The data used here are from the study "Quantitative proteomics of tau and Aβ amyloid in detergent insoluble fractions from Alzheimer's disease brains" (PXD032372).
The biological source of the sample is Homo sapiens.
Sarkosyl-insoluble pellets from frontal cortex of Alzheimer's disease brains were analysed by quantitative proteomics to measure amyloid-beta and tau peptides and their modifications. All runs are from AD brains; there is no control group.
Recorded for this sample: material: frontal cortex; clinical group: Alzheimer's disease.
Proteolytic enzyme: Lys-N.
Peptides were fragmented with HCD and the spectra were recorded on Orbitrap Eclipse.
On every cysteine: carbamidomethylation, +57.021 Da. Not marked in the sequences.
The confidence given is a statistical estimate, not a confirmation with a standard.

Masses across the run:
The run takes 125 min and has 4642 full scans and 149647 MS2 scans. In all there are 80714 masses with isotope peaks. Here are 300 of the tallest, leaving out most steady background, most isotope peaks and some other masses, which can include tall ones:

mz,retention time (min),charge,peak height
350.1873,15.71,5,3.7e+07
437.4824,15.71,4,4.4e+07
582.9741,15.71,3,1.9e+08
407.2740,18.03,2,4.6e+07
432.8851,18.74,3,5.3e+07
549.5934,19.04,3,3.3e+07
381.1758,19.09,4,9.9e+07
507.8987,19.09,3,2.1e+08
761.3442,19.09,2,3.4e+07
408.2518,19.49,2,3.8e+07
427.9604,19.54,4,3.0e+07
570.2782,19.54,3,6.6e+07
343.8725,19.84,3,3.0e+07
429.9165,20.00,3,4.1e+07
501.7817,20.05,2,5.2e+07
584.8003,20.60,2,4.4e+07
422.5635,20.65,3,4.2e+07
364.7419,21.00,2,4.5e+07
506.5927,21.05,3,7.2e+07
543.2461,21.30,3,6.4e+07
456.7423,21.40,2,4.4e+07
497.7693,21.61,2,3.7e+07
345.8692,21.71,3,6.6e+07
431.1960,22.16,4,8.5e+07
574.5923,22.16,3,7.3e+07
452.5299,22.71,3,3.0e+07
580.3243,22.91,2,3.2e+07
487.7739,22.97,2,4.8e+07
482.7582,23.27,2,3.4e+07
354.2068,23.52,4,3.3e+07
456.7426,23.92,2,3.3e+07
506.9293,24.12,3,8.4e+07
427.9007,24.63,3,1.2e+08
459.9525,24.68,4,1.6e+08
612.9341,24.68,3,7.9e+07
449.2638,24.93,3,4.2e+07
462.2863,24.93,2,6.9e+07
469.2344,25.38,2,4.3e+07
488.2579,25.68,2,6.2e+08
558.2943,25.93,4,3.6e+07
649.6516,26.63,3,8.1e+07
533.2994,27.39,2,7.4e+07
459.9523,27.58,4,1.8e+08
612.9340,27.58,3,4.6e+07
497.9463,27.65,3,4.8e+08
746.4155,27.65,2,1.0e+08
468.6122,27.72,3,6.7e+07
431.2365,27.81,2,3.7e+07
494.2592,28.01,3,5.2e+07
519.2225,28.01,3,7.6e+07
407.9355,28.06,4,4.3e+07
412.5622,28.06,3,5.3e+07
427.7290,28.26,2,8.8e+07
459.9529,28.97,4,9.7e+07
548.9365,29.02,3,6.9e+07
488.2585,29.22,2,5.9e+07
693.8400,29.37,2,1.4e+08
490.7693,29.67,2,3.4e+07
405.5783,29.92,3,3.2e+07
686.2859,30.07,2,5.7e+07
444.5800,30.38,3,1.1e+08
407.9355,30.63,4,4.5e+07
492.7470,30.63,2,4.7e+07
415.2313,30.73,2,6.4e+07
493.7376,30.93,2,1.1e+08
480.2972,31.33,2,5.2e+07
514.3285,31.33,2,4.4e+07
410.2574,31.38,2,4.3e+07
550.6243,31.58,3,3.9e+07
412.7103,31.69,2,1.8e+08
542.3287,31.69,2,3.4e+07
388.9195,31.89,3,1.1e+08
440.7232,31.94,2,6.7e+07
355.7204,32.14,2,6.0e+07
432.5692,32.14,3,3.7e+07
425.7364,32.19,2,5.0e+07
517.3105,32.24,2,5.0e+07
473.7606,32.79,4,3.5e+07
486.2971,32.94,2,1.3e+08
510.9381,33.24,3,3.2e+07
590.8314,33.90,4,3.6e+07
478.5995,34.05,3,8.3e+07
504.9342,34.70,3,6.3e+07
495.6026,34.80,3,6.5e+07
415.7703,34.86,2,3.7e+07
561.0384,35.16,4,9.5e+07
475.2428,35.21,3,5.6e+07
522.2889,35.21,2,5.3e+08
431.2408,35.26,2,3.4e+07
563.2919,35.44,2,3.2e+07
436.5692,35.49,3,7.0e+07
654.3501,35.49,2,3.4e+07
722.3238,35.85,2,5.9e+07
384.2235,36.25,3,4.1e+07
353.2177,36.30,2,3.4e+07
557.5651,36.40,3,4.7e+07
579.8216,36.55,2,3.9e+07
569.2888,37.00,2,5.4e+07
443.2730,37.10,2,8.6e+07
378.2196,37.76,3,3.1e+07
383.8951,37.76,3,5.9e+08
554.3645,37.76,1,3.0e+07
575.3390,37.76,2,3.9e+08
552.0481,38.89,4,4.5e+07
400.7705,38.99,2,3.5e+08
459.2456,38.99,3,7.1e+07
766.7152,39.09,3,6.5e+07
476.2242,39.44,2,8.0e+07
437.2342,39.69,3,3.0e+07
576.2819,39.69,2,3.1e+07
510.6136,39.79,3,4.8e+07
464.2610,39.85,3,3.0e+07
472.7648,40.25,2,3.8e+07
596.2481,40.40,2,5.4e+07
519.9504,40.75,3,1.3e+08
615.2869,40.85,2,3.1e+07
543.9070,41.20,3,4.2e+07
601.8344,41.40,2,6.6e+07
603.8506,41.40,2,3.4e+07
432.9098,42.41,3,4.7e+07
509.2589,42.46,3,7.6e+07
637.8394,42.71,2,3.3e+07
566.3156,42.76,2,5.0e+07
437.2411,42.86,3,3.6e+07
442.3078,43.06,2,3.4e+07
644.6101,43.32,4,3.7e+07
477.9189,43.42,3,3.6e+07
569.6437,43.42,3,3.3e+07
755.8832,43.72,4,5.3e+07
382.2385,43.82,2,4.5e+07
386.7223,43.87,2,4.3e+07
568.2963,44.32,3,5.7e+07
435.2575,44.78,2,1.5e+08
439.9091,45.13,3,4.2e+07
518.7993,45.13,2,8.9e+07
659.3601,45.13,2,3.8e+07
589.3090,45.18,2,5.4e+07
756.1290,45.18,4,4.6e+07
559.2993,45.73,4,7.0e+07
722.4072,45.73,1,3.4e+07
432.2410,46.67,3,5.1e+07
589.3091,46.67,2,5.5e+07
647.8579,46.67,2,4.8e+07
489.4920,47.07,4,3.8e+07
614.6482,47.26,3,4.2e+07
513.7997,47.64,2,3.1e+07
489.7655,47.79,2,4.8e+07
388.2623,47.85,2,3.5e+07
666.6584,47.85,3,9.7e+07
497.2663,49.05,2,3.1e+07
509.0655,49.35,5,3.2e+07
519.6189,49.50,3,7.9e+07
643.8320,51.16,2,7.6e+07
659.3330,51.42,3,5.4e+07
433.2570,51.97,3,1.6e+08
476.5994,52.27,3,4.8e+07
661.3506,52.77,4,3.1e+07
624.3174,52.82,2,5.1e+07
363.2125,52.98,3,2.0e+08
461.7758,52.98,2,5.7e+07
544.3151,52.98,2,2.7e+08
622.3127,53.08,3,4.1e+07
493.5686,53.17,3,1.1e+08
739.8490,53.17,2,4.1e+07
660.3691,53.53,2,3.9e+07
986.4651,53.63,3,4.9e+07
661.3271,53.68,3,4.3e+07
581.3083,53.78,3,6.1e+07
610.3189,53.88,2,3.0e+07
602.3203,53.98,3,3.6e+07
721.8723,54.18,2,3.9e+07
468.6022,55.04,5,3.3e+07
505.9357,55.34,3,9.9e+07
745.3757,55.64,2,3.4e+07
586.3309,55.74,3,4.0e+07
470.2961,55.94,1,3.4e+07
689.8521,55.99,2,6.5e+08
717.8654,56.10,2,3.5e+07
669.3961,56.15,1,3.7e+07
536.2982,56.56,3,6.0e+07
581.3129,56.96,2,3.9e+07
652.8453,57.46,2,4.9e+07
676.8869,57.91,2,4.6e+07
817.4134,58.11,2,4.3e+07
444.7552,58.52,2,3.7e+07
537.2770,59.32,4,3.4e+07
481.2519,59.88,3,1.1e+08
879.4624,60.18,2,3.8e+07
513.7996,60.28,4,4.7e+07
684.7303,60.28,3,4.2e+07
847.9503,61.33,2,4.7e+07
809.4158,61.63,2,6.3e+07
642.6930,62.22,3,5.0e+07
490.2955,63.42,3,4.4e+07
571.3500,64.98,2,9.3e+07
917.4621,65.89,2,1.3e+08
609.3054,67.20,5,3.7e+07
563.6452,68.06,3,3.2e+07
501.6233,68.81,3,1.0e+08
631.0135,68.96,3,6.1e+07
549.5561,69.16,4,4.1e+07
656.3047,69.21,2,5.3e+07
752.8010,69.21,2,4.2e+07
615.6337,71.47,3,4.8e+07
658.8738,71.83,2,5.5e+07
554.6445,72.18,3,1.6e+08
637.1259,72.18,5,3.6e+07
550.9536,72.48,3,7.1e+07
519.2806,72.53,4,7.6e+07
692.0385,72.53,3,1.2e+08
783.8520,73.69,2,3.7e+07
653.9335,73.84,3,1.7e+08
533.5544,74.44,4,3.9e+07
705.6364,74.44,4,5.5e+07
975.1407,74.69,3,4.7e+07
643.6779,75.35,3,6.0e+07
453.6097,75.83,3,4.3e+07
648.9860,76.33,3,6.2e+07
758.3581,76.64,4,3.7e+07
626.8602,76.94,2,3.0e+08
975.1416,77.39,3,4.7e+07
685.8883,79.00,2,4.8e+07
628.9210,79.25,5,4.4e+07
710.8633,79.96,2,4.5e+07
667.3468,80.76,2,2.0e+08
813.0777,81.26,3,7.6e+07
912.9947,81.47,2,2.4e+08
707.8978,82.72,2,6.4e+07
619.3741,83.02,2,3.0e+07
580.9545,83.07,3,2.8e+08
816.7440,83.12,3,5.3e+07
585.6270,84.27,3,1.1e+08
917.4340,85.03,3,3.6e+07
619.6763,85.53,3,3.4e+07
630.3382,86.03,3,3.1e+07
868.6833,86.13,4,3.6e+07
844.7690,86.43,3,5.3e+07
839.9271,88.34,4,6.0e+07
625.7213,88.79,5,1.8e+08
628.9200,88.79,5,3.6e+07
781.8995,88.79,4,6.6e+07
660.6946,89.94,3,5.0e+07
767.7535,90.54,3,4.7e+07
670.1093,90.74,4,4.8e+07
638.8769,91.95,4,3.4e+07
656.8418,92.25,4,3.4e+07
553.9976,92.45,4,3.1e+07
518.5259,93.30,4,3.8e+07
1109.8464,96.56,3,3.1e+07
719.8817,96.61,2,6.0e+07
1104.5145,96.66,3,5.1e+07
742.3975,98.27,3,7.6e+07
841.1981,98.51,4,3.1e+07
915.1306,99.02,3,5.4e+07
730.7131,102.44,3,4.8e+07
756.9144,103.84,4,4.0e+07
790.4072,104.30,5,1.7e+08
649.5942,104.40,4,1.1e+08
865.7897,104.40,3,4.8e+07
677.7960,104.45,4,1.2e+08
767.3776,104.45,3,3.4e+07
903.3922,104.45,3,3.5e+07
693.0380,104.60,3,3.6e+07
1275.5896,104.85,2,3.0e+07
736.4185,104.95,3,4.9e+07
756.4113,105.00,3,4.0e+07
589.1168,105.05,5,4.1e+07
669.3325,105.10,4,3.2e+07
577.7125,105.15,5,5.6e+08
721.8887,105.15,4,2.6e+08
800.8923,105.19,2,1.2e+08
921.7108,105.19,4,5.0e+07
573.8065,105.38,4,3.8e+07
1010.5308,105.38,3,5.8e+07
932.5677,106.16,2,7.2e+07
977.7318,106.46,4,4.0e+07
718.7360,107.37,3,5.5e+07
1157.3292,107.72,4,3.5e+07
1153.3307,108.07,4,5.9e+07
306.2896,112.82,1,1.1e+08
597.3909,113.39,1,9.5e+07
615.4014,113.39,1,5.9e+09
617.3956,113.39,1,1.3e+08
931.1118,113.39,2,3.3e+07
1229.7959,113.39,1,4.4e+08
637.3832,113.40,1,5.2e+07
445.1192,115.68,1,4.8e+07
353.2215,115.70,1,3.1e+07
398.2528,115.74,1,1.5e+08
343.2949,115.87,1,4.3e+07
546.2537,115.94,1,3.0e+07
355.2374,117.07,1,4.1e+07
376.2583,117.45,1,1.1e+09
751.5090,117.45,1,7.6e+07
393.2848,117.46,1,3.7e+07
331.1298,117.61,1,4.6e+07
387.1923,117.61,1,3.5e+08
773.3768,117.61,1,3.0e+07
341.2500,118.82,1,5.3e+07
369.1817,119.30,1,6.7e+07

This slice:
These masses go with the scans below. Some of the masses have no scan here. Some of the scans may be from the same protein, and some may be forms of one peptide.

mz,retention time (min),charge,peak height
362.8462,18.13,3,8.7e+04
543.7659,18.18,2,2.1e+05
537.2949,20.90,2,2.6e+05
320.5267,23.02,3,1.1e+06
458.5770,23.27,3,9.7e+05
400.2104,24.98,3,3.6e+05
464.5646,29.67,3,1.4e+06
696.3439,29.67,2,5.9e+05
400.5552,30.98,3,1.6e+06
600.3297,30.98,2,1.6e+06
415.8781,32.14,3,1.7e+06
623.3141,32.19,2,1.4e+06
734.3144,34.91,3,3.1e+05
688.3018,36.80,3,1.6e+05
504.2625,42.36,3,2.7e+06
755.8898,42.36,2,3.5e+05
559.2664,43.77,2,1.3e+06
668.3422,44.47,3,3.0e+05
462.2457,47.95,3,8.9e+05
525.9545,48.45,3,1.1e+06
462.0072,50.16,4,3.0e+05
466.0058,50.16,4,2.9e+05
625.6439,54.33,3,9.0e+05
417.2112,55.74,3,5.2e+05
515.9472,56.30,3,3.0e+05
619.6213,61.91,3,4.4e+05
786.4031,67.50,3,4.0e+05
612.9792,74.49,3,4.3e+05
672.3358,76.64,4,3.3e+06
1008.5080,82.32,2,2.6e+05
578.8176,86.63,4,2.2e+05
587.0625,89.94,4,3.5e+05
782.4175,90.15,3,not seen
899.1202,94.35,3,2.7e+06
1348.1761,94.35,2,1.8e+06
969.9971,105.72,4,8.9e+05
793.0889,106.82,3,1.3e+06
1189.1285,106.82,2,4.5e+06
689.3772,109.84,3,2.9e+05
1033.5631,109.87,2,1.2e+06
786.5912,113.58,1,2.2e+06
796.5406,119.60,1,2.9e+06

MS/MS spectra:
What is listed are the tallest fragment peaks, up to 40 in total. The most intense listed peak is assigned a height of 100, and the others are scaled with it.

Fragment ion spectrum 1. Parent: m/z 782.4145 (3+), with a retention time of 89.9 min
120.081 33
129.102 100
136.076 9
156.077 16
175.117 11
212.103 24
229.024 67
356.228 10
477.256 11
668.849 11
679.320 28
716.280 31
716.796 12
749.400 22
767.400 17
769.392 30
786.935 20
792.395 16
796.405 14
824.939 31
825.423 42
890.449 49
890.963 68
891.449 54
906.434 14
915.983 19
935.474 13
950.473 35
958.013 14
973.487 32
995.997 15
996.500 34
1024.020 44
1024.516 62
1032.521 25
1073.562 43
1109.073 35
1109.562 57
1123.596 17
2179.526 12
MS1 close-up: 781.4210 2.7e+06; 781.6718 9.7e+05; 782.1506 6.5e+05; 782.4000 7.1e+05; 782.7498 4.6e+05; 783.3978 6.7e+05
Explained peaks: y1 +R = 175.117, y12^2+ = 786.935, y14^2+ +EE = 915.983, y15^2+ +D = 973.487, y16^2+ +T = 1024.020, y17^2+ +V = 1073.562, y18^2+ +A = 1109.073, imm F = 120.081, imm Y = 136.076, y16^2+ iso1 = 1024.516
Proposed peptide: KAVTDEEPFLIFANRYYLR (confidence 90%)
From: Prolow-density lipoprotein receptor-related protein 1 (LRP1, Q07954)

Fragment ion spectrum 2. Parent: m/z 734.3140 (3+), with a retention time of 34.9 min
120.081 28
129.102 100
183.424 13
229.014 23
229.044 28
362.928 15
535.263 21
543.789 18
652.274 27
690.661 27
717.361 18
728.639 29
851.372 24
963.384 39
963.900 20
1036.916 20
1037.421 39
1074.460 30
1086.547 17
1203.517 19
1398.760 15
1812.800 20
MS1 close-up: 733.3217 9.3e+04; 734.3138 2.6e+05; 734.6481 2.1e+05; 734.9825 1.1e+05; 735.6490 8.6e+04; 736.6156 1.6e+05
Explained peaks: y4 = 535.263, y8 = 1074.460, y9 +E = 1203.517, y15^2+ = 963.384, y16^2+ +F = 1036.916, b5 = 652.274, b7 +AQ = 851.372, p-NH3^3+ = 728.639, imm F = 120.081, y16^2+ iso1 = 1037.421
Proposed peptide: KFCSEAQFECQNHRCIS (confidence 90%)
From: Prolow-density lipoprotein receptor-related protein 1 (LRP1, Q07954)

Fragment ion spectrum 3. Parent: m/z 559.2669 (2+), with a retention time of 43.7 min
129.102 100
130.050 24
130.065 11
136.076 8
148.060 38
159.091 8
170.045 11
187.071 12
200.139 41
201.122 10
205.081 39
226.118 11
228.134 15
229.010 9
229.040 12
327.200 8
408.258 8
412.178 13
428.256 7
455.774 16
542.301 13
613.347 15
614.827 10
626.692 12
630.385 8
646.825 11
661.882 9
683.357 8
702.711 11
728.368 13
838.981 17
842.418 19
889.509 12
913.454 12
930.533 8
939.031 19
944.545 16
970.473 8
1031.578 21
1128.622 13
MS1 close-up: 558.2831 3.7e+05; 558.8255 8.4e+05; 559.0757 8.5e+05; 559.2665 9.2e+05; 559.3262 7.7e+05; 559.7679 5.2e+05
Explained peaks: y1 +E = 148.060, y2 +G = 205.081, b5 = 542.301, b6 +W = 728.368, b7 +N = 842.418, b8 +A = 913.454, b9 +G = 970.473, y1-H2O = 130.050, y2-H2O = 187.071, imm W = 159.091
Proposed peptide: KGDLQWNAGE (confidence 99%)
From: Clathrin coat assembly protein AP180 (SNAP91, O60641)

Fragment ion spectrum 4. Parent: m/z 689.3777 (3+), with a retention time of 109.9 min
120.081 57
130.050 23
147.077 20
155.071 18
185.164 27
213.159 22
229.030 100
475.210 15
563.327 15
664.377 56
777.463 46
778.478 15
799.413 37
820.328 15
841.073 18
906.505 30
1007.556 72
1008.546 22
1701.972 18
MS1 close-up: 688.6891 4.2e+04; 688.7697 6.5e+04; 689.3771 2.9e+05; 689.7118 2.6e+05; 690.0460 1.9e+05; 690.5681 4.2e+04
Explained peaks: y1 +Q = 147.077, y4 +RLF = 563.327, y5 +T = 664.377, y6 +L = 777.463, y7 +E = 906.505, y8 +T = 1007.556, b2 +VL = 213.159, b7 = 799.413, y1-NH3 = 130.050, a2 = 185.164, imm F = 120.081
Proposed peptide: VLLESEQFLTELTRLFQ (confidence 99%)
From: Signal recognition particle 14 kDa protein (SRP14, P37108)

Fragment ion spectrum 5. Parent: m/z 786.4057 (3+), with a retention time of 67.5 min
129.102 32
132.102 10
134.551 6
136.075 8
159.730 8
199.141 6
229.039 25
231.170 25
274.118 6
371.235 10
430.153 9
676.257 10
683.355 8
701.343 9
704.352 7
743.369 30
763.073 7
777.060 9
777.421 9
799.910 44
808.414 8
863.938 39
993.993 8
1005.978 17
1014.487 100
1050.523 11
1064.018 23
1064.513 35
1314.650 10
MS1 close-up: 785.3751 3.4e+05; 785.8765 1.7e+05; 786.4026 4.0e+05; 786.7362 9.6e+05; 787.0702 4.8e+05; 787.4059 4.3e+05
Explained peaks: y1 +L = 132.102, y2 +V = 231.170, y19^2+ = 993.993, y20^2+ +I = 1050.523, b6 = 701.343, b12 = 1314.650, b14^2+ +GN = 743.369, b15^2+ +I = 799.910, b16^2+ +Q = 863.938, b19^2+ +EGD = 1014.487, b20^2+ +V = 1064.018, b19-NH3^2+ = 1005.978, int. QEGD = 430.153, b20^2+ iso1 = 1064.513
Proposed peptide: KEISQDSLAARDGNIQEGDVVL (confidence 90%)
From: Tight junction protein 1 (TJP1, Q07157)

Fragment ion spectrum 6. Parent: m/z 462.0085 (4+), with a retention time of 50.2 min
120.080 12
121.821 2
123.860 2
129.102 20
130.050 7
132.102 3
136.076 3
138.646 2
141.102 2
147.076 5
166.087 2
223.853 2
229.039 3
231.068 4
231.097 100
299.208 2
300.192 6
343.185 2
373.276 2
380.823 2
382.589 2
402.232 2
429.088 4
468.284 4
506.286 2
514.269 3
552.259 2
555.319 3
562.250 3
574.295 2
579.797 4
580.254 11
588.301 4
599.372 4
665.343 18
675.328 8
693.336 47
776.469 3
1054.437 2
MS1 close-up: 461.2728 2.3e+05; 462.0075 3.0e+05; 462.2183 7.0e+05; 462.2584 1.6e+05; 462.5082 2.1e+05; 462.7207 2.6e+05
Explained peaks: y1 +L = 132.102, y3 +KL = 373.276, y5 +PE = 599.372, y5^2+ = 300.192, b2^2+ +KK = 129.102, b11^2+ = 588.301, b10-NH3^2+ = 514.269, b11-NH3^2+ = 579.797
Proposed peptide: KKGADGVMRTMAPEKLL (confidence 90%)
From: Clathrin coat assembly protein AP180 (SNAP91, O60641)

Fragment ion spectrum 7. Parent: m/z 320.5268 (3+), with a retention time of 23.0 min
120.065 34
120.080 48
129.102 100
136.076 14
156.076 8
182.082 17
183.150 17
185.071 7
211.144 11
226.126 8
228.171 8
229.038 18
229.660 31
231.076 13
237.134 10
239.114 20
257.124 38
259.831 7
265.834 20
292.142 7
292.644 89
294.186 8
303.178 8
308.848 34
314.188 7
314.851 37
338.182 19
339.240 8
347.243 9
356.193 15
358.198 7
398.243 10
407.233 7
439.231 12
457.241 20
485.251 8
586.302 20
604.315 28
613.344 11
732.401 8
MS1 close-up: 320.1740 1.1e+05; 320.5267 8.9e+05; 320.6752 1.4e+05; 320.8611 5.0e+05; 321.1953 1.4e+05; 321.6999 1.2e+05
Explained peaks: y1 +T = 120.065, y2 +H = 257.124, y3 +V = 356.193, y4 +T = 457.241, y5 +F = 604.315, y6 +K = 732.401, b2 +KV = 228.171, y2-H2O = 239.114, y3-H2O = 338.182, y4-H2O = 439.231, y5-H2O = 586.302, y7-H2O^2+ = 407.233, b2-NH3 = 211.144, b3-NH3 = 339.240, p-NH3^3+ = 314.851, int. VH = 237.134, int. FTVH = 485.251, imm F = 120.080
Proposed peptide: KVKFTVHT (confidence 99%)
From: Sorting nexin-6 (SNX6, Q9UNH7) (or a close relative)

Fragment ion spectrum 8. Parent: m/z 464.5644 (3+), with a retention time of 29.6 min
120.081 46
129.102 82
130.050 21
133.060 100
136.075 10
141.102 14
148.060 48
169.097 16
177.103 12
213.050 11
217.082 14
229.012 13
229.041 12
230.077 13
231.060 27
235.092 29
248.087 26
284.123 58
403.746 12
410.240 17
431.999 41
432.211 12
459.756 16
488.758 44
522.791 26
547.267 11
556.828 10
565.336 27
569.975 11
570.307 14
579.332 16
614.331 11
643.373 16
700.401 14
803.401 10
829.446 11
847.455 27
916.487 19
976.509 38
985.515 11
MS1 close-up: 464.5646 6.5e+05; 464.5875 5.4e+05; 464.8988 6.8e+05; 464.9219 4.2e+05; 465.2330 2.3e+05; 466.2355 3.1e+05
Explained peaks: y1 +N = 133.060, y2 +D = 248.087, b2^2+ +KK = 129.102, b6 = 643.373, b7 +G = 700.401, b9 +FE = 976.509, b9^2+ = 488.758, y2-H2O = 230.077, y2-NH3 = 231.060, int. PA-CO = 141.102, int. PA = 169.097, int. PAD = 284.123, imm F = 120.081
Proposed peptide: KKGTVEGFEPADN (confidence 99%)
From: Signal recognition particle 14 kDa protein (SRP14, P37108)

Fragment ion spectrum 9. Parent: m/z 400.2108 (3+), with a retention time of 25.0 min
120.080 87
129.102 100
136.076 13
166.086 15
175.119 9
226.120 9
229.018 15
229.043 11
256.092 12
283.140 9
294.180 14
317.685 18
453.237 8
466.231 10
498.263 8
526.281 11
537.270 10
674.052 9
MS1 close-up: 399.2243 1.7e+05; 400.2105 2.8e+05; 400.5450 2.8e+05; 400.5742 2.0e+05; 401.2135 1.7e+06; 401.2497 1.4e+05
Explained peaks: y1 +F = 166.086, y2 +K = 294.180, y4 +GD = 466.231, y5 +A = 537.270, b4-NH3 = 498.263, imm F = 120.080
Proposed peptide: KRTEFAGDKF (confidence 90%)
From: Mitochondrial import inner membrane translocase subunit TIM44 (TIMM44, O43615)

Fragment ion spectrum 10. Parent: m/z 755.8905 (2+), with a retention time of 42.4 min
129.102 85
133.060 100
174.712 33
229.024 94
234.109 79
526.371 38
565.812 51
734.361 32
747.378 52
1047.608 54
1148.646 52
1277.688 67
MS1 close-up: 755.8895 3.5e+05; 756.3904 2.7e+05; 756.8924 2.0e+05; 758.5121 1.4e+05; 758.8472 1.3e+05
Explained peaks: y1 +N = 133.060, y2 +T = 234.109, b5 = 526.371, b11 = 1148.646, b12 +E = 1277.688, b11-H2O^2+ = 565.812, p-NH3^2+ = 747.378
Proposed peptide: KKGVLETFSGTETN (confidence 90%)
From: GTP:AMP phosphotransferase AK3, mitochondrial (AK3, Q9UIJ7)

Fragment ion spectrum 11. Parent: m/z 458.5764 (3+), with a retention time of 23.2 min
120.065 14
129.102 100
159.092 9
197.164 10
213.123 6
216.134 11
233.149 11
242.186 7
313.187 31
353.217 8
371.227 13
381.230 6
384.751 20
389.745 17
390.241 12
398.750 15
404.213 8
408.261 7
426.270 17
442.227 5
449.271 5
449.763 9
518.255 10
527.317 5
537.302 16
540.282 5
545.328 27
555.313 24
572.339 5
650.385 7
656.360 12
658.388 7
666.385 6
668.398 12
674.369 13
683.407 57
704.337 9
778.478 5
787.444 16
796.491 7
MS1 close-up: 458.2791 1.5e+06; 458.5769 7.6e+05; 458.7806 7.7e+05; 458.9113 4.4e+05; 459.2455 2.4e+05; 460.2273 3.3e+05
Explained peaks: y4 = 404.213, y5 +N = 518.255, y6 +W = 704.337, b2^2+ +KK = 129.102, imm W = 159.092
Proposed peptide: KKGDLQWNAGEK (confidence 90%); alternatively KPSEKLLEEEAT (confidence 5%)
From: Clathrin coat assembly protein AP180 (SNAP91, O60641)
Likely also present: KLEPSKIT, charge 2, m/z 458.28; its peaks: y1 = 120.065, y2 = 233.149, b2 = 242.186, b3 = 371.227, y5 = 545.328, b5 = 555.313, y6 = 674.369, b6 = 683.407, b7 = 796.491

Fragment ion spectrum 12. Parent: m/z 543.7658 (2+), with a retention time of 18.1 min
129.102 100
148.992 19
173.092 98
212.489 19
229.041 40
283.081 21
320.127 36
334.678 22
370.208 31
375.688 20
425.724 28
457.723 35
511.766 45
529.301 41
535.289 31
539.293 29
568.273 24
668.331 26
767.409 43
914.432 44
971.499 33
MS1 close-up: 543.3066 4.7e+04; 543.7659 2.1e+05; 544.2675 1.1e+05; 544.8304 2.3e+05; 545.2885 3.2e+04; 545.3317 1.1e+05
Explained peaks: y2 +GP = 173.092, y3 +M(ox) = 320.127, b5 = 539.293, b6 +E = 668.331, b6^2+ = 334.678, b7 +V = 767.409, b8 +M(ox) = 914.432, b8^2+ = 457.723, b7-NH3^2+ = 375.688, p-CH4SO^2+ = 511.766
Proposed peptide: KATTHEVM(ox)GP (confidence 90%)
From: Clathrin coat assembly protein AP180 (SNAP91, O60641)

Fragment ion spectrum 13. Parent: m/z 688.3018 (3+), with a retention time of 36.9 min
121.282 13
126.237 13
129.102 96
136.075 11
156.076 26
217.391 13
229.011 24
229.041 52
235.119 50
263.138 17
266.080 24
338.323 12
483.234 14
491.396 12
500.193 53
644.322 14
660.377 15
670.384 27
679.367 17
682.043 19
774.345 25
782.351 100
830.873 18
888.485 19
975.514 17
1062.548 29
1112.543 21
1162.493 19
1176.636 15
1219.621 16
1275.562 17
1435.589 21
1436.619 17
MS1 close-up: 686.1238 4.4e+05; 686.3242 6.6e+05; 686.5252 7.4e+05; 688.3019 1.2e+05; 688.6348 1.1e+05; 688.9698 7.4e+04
Explained peaks: y2 +SC = 266.080, y4 +PH = 500.193, b14^2+ = 782.351, b15^2+ +P = 830.873, int. PRGGD = 483.234, imm Y = 136.075
Proposed peptide: KCLCVEGYAPRGGDPHSC (confidence 60%); alternatively other (confidence 40%)
From: Prolow-density lipoprotein receptor-related protein 1 (LRP1, Q07954), if the peptide is right

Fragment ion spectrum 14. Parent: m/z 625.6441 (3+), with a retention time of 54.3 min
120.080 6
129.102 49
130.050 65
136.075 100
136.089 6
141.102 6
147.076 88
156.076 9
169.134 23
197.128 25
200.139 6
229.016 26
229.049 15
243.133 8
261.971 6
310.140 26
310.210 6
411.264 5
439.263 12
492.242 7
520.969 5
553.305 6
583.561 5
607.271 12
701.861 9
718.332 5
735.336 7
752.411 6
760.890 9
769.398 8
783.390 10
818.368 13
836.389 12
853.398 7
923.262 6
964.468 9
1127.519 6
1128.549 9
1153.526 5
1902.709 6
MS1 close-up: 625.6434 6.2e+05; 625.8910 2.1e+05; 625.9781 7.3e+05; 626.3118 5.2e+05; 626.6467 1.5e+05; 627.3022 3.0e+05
Explained peaks: y1 +Q = 147.076, y2 +Y = 310.140, b2 +KA = 200.139, b4 +YE = 492.242, b5 +D = 607.271, b6 +Q = 735.336, b7 +T = 836.389, b8 +K = 964.468, b12^2+ = 701.861, b13^2+ +Y = 783.390, y1-NH3 = 130.050, b7-H2O = 818.368, int. PV-CO = 169.134, int. PV = 197.128, int. LE = 243.133, int. PVL = 310.210, imm Y = 136.075
Proposed peptide: KAYEDQTKPVLEYYQ (confidence 99%)
From: GTP:AMP phosphotransferase AK3, mitochondrial (AK3, Q9UIJ7)

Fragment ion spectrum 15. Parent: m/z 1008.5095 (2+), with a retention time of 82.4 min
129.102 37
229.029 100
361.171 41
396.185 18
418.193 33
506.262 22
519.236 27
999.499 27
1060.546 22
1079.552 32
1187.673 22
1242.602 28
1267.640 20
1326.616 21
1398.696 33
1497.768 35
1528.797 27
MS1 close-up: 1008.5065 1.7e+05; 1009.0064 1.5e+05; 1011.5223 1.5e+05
Explained peaks: y4 = 361.171, y5 +G = 418.193, y6 +T = 519.236, b10 = 1079.552, b11 +Y = 1242.602, b13 +GV = 1398.696, b14 +V = 1497.768, p-H2O^2+ = 999.499
Proposed peptide: KATAPVSFNYYGVVTGPSAS (confidence 90%)
From: BRO1 domain-containing protein BROX (BROX, Q5VW32)

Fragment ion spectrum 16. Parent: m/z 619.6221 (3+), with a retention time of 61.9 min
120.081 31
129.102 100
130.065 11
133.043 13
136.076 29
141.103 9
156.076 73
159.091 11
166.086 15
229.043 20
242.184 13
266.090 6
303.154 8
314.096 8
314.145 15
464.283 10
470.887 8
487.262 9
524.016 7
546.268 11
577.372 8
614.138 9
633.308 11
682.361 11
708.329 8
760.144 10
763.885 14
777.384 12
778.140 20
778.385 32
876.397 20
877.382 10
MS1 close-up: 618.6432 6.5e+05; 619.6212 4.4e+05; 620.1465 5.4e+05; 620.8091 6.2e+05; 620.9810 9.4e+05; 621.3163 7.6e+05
Explained peaks: y1 +F = 166.086, y4 +KIG = 464.283, y5 +L = 577.372, b2 +KL = 242.184, b5 +SGC = 546.268, b6 +S = 633.308, b8 +QD = 876.397, imm F = 120.081, imm C(cam) = 133.043
Proposed peptide: KLSGCSQDCEDLKIGF (confidence 90%)
From: Prolow-density lipoprotein receptor-related protein 1 (LRP1, Q07954)

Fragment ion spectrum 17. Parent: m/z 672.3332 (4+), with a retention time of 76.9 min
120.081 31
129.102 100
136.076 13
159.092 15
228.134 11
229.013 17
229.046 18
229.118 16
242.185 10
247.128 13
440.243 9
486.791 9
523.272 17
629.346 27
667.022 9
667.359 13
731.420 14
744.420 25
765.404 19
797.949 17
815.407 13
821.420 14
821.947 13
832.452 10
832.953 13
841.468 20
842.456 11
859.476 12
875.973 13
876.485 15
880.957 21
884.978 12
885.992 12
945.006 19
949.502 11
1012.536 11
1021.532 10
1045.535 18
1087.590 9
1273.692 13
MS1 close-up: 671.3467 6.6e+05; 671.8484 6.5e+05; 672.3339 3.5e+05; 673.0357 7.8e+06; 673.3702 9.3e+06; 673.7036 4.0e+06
Explained peaks: nothing assigned
Proposed peptide: no peptide assigned

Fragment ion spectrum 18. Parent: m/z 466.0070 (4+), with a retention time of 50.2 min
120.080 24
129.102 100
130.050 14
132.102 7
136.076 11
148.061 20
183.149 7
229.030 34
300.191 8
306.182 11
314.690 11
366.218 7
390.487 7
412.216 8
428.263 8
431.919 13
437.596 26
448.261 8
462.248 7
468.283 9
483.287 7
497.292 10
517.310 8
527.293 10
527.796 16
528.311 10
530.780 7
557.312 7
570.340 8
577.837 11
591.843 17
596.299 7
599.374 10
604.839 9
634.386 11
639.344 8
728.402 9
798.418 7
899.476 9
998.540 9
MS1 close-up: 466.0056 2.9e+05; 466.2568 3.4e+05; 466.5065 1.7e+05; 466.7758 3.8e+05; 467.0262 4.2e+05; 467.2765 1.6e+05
Against scan 6, this peptide measures about 15.99 Da heavier. Shared peaks include that scan's b2^2+, y1, y5 and y5^2+. Moved by the same mass, divided by the ion's charge: that scan's b11^2+ to 596.299.
Explained peaks: y1 +L = 132.102, y5 = 599.374, y5^2+ = 300.191, b2^2+ +KK = 129.102, b10^2+ = 530.780, b11^2+ +M = 596.299, b7-NH3 = 639.344, int. PEKL = 468.283
Proposed peptide: KKGADGVM(ox)RTMAPEKLL (confidence 70%); alternatively KKGADGVMRTM(ox)APEKLL (confidence 20%)
From: Clathrin coat assembly protein AP180 (SNAP91, O60641)

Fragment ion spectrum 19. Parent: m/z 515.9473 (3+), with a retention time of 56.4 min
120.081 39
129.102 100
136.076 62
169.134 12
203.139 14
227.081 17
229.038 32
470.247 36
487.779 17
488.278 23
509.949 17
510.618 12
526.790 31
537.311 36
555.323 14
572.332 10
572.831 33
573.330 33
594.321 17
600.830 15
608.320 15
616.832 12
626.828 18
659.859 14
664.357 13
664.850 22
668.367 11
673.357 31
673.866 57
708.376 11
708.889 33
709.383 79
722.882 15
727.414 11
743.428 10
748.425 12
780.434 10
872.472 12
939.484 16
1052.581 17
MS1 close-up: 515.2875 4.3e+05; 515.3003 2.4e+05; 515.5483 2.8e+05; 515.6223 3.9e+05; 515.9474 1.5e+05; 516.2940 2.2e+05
Explained peaks: y2 +IA = 203.139, b6 = 727.414, b8 +PD = 939.484, b8^2+ = 470.247, b9 +I = 1052.581, b9^2+ = 526.790, b10^2+ +Y = 608.320, p-H2O^3+ = 509.949, imm Y = 136.076
Proposed peptide: KLAREEPDIYQIA (confidence 99%)
From: Tight junction protein 1 (TJP1, Q07157)

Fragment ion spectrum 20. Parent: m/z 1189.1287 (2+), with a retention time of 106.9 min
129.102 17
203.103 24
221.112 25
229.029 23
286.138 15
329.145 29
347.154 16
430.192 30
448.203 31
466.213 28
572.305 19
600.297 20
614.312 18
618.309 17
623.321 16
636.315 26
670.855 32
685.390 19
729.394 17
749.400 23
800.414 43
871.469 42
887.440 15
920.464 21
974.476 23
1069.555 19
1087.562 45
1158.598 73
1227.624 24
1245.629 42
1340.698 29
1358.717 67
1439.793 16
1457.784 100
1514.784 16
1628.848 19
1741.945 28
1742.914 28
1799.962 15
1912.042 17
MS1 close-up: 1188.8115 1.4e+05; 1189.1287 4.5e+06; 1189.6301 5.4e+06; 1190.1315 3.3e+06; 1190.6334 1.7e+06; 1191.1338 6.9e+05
Explained peaks: y2 +TT = 221.112, y5 +SGT = 466.213, y7 +GI = 636.315, y8 +L = 749.400, y10 +GN = 920.464, b6 = 572.305, b7 +L = 685.390, b8 +D = 800.414, b9 +S = 887.440, b10 +S = 974.476, b11 +L = 1087.562, b12 +A = 1158.598, b13 +S = 1245.629, b13^2+ = 623.321, b14 +L = 1358.717, b15 +V = 1457.784, b15^2+ = 729.394, b16 +G = 1514.784, b17 +N = 1628.848, b18 +L = 1741.945, b18^2+ = 871.469, b20 +GI = 1912.042, y2-H2O = 203.103, y5-H2O = 448.203, y7-H2O = 618.309, b11-H2O = 1069.555, b13-H2O = 1227.624, b13-H2O^2+ = 614.312, b14-H2O = 1340.698, b14-H2O^2+ = 670.855, b15-H2O = 1439.793, int. SGTT = 347.154
Proposed peptide: KALGSDLDSSLASLVGNLGISGTTT (confidence 99%)
From: Clathrin coat assembly protein AP180 (SNAP91, O60641)

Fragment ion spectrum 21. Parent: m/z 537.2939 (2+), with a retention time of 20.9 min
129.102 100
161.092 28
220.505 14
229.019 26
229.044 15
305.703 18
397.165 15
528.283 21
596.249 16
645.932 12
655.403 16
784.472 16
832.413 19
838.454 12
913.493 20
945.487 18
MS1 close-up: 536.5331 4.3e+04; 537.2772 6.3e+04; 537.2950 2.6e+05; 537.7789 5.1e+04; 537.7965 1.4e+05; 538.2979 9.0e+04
Explained peaks: y2 +AA = 161.092, y8 = 832.413, y9 +I = 945.487, b6 = 655.403, b8 +EE = 913.493, p-H2O^2+ = 528.283
Proposed peptide: KIKEGVEEAA (confidence 90%)
From: Mitochondrial import inner membrane translocase subunit TIM44 (TIMM44, O43615)

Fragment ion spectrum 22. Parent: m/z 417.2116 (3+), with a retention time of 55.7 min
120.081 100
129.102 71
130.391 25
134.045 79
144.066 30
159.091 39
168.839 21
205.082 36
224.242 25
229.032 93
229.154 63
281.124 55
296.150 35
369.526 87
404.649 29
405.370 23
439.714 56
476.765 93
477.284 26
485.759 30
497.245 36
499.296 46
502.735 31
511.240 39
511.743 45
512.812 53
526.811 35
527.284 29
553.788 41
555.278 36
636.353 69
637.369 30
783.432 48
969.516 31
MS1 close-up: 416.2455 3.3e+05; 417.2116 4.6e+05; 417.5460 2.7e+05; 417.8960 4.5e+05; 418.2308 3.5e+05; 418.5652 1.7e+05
Explained peaks: y2 +PL = 229.154, y4 +RN = 499.296, y5 +H = 636.353, y6 +F = 783.432, y7 +W = 969.516, y8^2+ +H = 553.788, y8^3+ = 369.526, b1 +(ac)-T = 144.066, b2 +H = 281.124, b7^2+ = 511.240, b7-NH3^2+ = 502.735, int. FHRN = 555.278, imm F = 120.081, imm W = 159.091, b7^2+ iso1 = 511.743
Proposed peptide: (ac)-THWFHRNPL (confidence 99%)
From: BRO1 domain-containing protein BROX (BROX, Q5VW32)

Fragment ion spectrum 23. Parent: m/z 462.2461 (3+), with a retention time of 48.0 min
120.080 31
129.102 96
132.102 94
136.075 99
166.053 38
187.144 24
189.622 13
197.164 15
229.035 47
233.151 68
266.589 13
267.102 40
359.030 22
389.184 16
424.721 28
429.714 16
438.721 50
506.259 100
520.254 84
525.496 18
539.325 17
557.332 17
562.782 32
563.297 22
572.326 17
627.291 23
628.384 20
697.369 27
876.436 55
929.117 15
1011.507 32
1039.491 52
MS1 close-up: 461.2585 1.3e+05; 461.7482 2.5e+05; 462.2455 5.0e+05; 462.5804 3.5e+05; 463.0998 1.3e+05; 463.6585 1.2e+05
Explained peaks: y1 +L = 132.102, y2 +T = 233.151, b7^2+ = 389.184, b8 +V = 876.436, b8^2+ = 438.721, b9 +Y = 1039.491, b9^2+ = 520.254, b8-H2O^2+ = 429.714, a9 = 1011.507, imm Y = 136.075
Proposed peptide: KCRTSGSVYITL (confidence 90%)
From: Signal recognition particle 14 kDa protein (SRP14, P37108)

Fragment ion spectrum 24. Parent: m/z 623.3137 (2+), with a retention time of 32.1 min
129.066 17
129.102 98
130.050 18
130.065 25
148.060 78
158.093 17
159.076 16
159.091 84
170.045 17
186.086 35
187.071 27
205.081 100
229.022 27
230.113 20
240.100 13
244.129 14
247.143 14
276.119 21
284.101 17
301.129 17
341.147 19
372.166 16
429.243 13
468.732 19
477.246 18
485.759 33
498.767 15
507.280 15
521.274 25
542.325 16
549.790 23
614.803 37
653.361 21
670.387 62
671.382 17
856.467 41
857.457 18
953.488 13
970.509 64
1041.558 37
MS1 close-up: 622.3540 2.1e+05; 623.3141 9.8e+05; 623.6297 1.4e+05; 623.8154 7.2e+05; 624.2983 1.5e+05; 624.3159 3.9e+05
Compared with scan 3, the neutral mass is about 128.09 Da heavier. The peaks in common include scan 3's y1 and y2. Moved by the same mass: that scan's b5 to 670.387 (b6 here), b6 to 856.467 (b7 here), b7 to 970.509 (b8 here), b8 to 1041.558 (b9 here).
Explained peaks: y1 +E = 148.060, y2 +G = 205.081, y3 +A = 276.119, b4 = 429.243, b5 +L = 542.325, b6 +Q = 670.387, b7 +W = 856.467, b8 +N = 970.509, b8^2+ = 485.759, b9 +A = 1041.558, b9^2+ = 521.274, b10^2+ +G = 549.790, y1-H2O = 130.050, y2-H2O = 187.071, b6-NH3 = 653.361, b8-NH3 = 953.488, b8-NH3^2+ = 477.246, p-NH3^2+ = 614.803, int. AG = 129.066, int. NA-CO = 158.093, int. NA = 186.086, int. WN = 301.129, int. WNA = 372.166, imm W = 159.091
Proposed peptide: KKGDLQWNAGE (confidence 99%)
From: Clathrin coat assembly protein AP180 (SNAP91, O60641)

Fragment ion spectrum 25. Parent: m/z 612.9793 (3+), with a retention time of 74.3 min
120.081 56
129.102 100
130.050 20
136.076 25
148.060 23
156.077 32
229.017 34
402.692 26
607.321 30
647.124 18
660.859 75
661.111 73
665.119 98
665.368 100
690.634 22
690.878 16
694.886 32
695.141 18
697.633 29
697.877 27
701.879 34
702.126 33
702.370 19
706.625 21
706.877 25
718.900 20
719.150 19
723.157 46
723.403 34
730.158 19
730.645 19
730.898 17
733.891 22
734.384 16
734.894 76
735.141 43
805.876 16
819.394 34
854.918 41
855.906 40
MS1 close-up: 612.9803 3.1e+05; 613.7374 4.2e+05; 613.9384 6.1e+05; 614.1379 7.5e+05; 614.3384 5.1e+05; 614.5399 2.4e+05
Explained peaks: y5 = 607.321, y13^2+ = 819.394, y14^2+ +A = 854.918, imm F = 120.081, imm Y = 136.076
Proposed peptide: KAFSYRQMAFDFARV (confidence 60%); alternatively other (confidence 40%)
From: Clathrin coat assembly protein AP180 (SNAP91, O60641), if the peptide is right

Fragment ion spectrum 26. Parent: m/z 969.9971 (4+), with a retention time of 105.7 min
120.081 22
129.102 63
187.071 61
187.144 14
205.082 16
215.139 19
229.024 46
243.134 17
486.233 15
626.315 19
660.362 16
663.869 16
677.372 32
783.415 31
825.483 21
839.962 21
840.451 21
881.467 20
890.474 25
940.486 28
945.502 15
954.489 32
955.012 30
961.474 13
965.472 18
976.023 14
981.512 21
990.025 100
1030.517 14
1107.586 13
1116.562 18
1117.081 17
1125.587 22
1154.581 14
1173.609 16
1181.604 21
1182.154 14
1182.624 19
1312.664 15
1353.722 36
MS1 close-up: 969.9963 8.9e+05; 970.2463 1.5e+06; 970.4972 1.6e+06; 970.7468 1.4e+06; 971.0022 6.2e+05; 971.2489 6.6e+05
Explained peaks: y2 +EG = 205.082, y7 = 783.415, b8 = 825.483, b13 = 1353.722, b13^2+ = 677.372, b16^2+ +PDL = 839.962, b17^2+ +T = 890.474, b18^2+ +Q = 954.489, b19^2+ +A = 990.025, b19^3+ = 660.362, b22^2+ +PSS = 1125.587, y2-H2O = 187.071, b17-H2O^2+ = 881.467, b18-H2O^2+ = 945.502, b19-NH3^2+ = 981.512, b22-H2O^2+ = 1116.562, b22-NH3^2+ = 1117.081, b23-NH3^2+ = 1173.609, p-H2O^4+ = 965.472, int. LT-CO = 187.144, int. LT = 215.139, int. LE = 243.134, int. PDLTQA = 626.315
Proposed peptide: KVAEQVGIDKGDIPDLTQAPSSLMETLEQHLNTLEG (confidence 90%)
From: Clathrin coat assembly protein AP180 (SNAP91, O60641)

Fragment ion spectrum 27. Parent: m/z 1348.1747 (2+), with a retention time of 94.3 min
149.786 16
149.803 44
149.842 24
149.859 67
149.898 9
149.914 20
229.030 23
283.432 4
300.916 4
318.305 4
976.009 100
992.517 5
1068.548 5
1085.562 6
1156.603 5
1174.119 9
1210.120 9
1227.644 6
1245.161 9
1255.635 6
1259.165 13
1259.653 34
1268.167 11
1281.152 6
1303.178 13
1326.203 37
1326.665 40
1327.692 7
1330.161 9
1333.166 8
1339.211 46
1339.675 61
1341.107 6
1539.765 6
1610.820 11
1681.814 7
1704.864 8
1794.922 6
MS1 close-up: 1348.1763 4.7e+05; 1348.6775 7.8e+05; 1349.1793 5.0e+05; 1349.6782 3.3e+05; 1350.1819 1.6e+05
Explained peaks: y15 = 1539.765, y16 +A = 1610.820, y18 +IA = 1794.922, y19^2+ +R = 976.009, b10 = 1085.562, b11 +A = 1156.603, b12 +A = 1227.644, b16 = 1704.864, b23^2+ = 1174.119, b25^2+ +AV = 1259.165, b10-NH3 = 1068.548, p-NH3^2+ = 1339.675
Proposed peptide: (ac)-SGQTLTDRIAAAQYSVTGSAVARAVC (confidence 90%)
From: Clathrin coat assembly protein AP180 (SNAP91, O60641)

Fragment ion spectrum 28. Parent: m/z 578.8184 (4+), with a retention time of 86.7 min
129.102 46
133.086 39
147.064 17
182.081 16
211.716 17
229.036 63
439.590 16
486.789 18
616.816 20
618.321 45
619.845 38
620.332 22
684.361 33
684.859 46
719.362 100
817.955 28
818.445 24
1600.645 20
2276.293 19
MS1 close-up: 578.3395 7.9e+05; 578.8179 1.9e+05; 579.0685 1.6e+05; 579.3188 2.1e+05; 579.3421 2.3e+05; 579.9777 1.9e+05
Explained peaks: y5 = 618.321, y6 +T = 719.362, b11^2+ = 619.845, b12^2+ +E = 684.361, b12^2+ iso1 = 684.859
Proposed peptide: KNSLKDLPDVQELITQVRSE (confidence 60%); alternatively other (confidence 40%)
From: Signal recognition particle subunit SRP68 (SRP68, Q9UHB9), if the peptide is right

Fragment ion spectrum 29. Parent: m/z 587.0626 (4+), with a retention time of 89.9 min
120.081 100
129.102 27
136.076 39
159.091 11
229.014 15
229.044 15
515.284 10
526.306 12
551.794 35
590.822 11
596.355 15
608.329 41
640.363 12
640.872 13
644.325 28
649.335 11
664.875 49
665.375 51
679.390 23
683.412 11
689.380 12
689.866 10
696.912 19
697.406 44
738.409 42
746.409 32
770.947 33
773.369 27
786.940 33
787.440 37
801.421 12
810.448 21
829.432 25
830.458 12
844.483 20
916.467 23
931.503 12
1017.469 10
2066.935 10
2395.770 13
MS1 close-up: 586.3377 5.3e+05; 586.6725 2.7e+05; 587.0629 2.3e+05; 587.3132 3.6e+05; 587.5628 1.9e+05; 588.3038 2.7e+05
Explained peaks: y8^2+ = 551.794, y9^2+ +I = 608.329, y10^2+ +L = 664.875, y11^2+ +F = 738.409, y12^2+ +P = 786.940, y15^3+ +DEE = 649.335, b5 = 515.284, b6 +E = 644.325, b7 +E = 773.369, imm F = 120.081, imm Y = 136.076, y10^2+ iso1 = 665.375, y12^2+ iso1 = 787.440
Proposed peptide: KAVTDEEPFLIFANRYYLR (confidence 90%)
From: Prolow-density lipoprotein receptor-related protein 1 (LRP1, Q07954)

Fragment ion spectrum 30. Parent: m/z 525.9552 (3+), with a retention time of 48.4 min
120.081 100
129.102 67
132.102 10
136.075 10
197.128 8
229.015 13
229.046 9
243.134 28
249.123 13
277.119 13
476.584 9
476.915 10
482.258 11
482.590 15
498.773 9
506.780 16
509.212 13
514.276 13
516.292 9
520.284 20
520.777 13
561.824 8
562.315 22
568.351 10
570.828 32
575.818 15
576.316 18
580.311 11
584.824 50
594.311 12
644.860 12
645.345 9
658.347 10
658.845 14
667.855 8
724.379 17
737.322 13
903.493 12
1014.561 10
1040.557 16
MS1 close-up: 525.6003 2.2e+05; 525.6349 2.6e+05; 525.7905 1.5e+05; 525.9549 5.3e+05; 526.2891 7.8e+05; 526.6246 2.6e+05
Explained peaks: y1 +L = 132.102, y11^2+ = 645.345, y13^2+ +GT = 724.379, b10^2+ = 516.292, b11^2+ +H = 584.824, y2-H2O = 243.134, b10-NH3 = 1014.561, b11-H2O^2+ = 575.818, b11-NH3^2+ = 576.316, int. FE-CO = 249.123, int. FE = 277.119, imm F = 120.081
Proposed peptide: KGTVSSRITTHFEL (confidence 90%)
From: GTP:AMP phosphotransferase AK3, mitochondrial (AK3, Q9UIJ7)

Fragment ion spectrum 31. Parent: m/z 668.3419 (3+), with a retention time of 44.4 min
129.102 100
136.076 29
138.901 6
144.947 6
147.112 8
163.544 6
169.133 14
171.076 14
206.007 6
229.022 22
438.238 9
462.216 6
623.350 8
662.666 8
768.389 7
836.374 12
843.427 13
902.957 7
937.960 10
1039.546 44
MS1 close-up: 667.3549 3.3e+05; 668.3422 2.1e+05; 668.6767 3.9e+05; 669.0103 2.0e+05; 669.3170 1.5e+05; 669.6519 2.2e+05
Explained peaks: y1 +K = 147.112, y3 +YQ = 438.238, y6 +LEY = 843.427, y8 +PV = 1039.546, y15^2+ = 937.960, b7 = 836.374, y1-H2O = 129.102, p-NH3^3+ = 662.666, imm Y = 136.076
Proposed peptide: KAYEDQTKPVLEYYQK (confidence 90%)
From: GTP:AMP phosphotransferase AK3, mitochondrial (AK3, Q9UIJ7)

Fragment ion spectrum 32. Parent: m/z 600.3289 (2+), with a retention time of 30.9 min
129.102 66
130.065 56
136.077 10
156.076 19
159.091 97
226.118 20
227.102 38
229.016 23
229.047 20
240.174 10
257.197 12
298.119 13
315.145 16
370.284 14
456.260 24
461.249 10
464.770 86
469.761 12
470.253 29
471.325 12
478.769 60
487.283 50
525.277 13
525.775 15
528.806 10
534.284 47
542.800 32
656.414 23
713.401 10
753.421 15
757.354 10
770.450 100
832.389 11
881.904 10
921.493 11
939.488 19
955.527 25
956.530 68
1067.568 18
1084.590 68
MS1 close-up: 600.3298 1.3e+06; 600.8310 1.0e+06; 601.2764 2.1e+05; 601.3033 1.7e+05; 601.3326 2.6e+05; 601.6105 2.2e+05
Explained peaks: b2 +KK = 257.197, b3 +L = 370.284, b4 +T = 471.325, b7 +GGA = 656.414, b8 +N = 770.450, b9 +W = 956.530, b9^2+ = 478.769, b10 +Q = 1084.590, b10^2+ = 542.800, y2-H2O = 226.118, y2-NH3 = 227.102, b2-NH3 = 240.174, b8-NH3 = 753.421, b9-NH3 = 939.488, b9-H2O^2+ = 469.761, b9-NH3^2+ = 470.253, b10-NH3 = 1067.568, b10-NH3^2+ = 534.284, int. WQ = 315.145, imm W = 159.091
Proposed peptide: KKLTGGANWQP (confidence 99%)
From: Clathrin coat assembly protein AP180 (SNAP91, O60641)

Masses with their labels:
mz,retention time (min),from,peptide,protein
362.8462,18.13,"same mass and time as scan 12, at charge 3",KATTHEVM(ox)GP,SNAP91
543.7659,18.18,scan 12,KATTHEVM(ox)GP,SNAP91
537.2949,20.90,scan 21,KIKEGVEEAA,TIMM44
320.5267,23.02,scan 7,KVKFTVHT,SNX6 (or a close relative)
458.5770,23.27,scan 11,KKGDLQWNAGEK,SNAP91
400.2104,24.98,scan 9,KRTEFAGDKF,TIMM44
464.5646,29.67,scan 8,KKGTVEGFEPADN,SRP14
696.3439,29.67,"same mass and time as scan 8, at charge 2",KKGTVEGFEPADN,SRP14
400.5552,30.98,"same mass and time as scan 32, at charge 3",KKLTGGANWQP,SNAP91
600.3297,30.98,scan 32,KKLTGGANWQP,SNAP91
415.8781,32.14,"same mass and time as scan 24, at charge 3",KKGDLQWNAGE,SNAP91
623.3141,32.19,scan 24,KKGDLQWNAGE,SNAP91
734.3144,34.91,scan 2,KFCSEAQFECQNHRCIS,LRP1
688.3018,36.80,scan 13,KCLCVEGYAPRGGDPHSC (uncertain),"LRP1, if the peptide is right"
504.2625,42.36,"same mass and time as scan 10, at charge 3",KKGVLETFSGTETN,AK3
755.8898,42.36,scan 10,KKGVLETFSGTETN,AK3
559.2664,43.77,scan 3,KGDLQWNAGE,SNAP91
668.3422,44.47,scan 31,KAYEDQTKPVLEYYQK,AK3
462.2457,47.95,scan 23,KCRTSGSVYITL,SRP14
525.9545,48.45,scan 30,KGTVSSRITTHFEL,AK3
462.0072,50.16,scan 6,KKGADGVMRTMAPEKLL,SNAP91
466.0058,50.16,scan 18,KKGADGVM(ox)RTMAPEKLL (site uncertain),SNAP91
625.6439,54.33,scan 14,KAYEDQTKPVLEYYQ,AK3
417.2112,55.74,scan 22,(ac)-THWFHRNPL,BROX
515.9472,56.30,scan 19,KLAREEPDIYQIA,TJP1
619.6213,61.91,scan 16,KLSGCSQDCEDLKIGF,LRP1
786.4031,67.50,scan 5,KEISQDSLAARDGNIQEGDVVL,TJP1
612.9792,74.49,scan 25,KAFSYRQMAFDFARV (uncertain),"SNAP91, if the peptide is right"
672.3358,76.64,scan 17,no label,-
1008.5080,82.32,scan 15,KATAPVSFNYYGVVTGPSAS,BROX
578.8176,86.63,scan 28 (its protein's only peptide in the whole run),KNSLKDLPDVQELITQVRSE (uncertain),"SRP68, if the peptide is right (rests on one peptide)"
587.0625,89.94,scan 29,KAVTDEEPFLIFANRYYLR,LRP1
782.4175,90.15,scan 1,KAVTDEEPFLIFANRYYLR,LRP1
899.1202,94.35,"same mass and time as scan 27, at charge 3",(ac)-SGQTLTDRIAAAQYSVTGSAVARAVC,SNAP91
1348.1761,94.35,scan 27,(ac)-SGQTLTDRIAAAQYSVTGSAVARAVC,SNAP91
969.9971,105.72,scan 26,KVAEQVGIDKGDIPDLTQAPSSLMETLEQHLNTLEG,SNAP91
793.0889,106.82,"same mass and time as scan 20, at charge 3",KALGSDLDSSLASLVGNLGISGTTT,SNAP91
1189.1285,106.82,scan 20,KALGSDLDSSLASLVGNLGISGTTT,SNAP91
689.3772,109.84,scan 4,VLLESEQFLTELTRLFQ,SRP14
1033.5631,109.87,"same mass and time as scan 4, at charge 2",VLLESEQFLTELTRLFQ,SRP14
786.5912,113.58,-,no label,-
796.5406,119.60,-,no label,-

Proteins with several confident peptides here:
- Scans 1, 2, 16 and 29: 3 peptides of Prolow-density lipoprotein receptor-related protein 1 (LRP1, Q07954). These scans cover residues 2732-2748, 2948-2963 and 3022-3040 of its 4544 residues. Scan 13 may belong here too.
- Scans 3, 6, 11, 12, 18, 20, 24, 26, 27 and 32: 9 peptides of Clathrin coat assembly protein AP180 (SNAP91, O60641). These scans cover residues 2-37, 149-165, 252-287 and 751-797 of its 907 residues. Scan 25 may belong here too.
- Scans 4, 8 and 23: 3 peptides of Signal recognition particle 14 kDa protein (SRP14, P37108). These scans cover residues 2-30 and 42-54 of its 136 residues.
- Scans 5 and 19: 2 peptides of Tight junction protein 1 (TJP1, Q07157). These scans cover residues 209-230 and 660-672 of its 1748 residues.
- Scans 9 and 21: 2 peptides of Mitochondrial import inner membrane translocase subunit TIM44 (TIMM44, O43615). These scans cover residues 144-153 and 209-218 of its 452 residues.
- Scans 10, 14, 30 and 31: 4 peptides of GTP:AMP phosphotransferase AK3, mitochondrial (AK3, Q9UIJ7). These scans cover residues 20-33 and 174-202 of its 227 residues.
- Scans 15 and 22: 2 peptides of BRO1 domain-containing protein BROX (BROX, Q5VW32). These scans cover residues 2-30 of its 411 residues.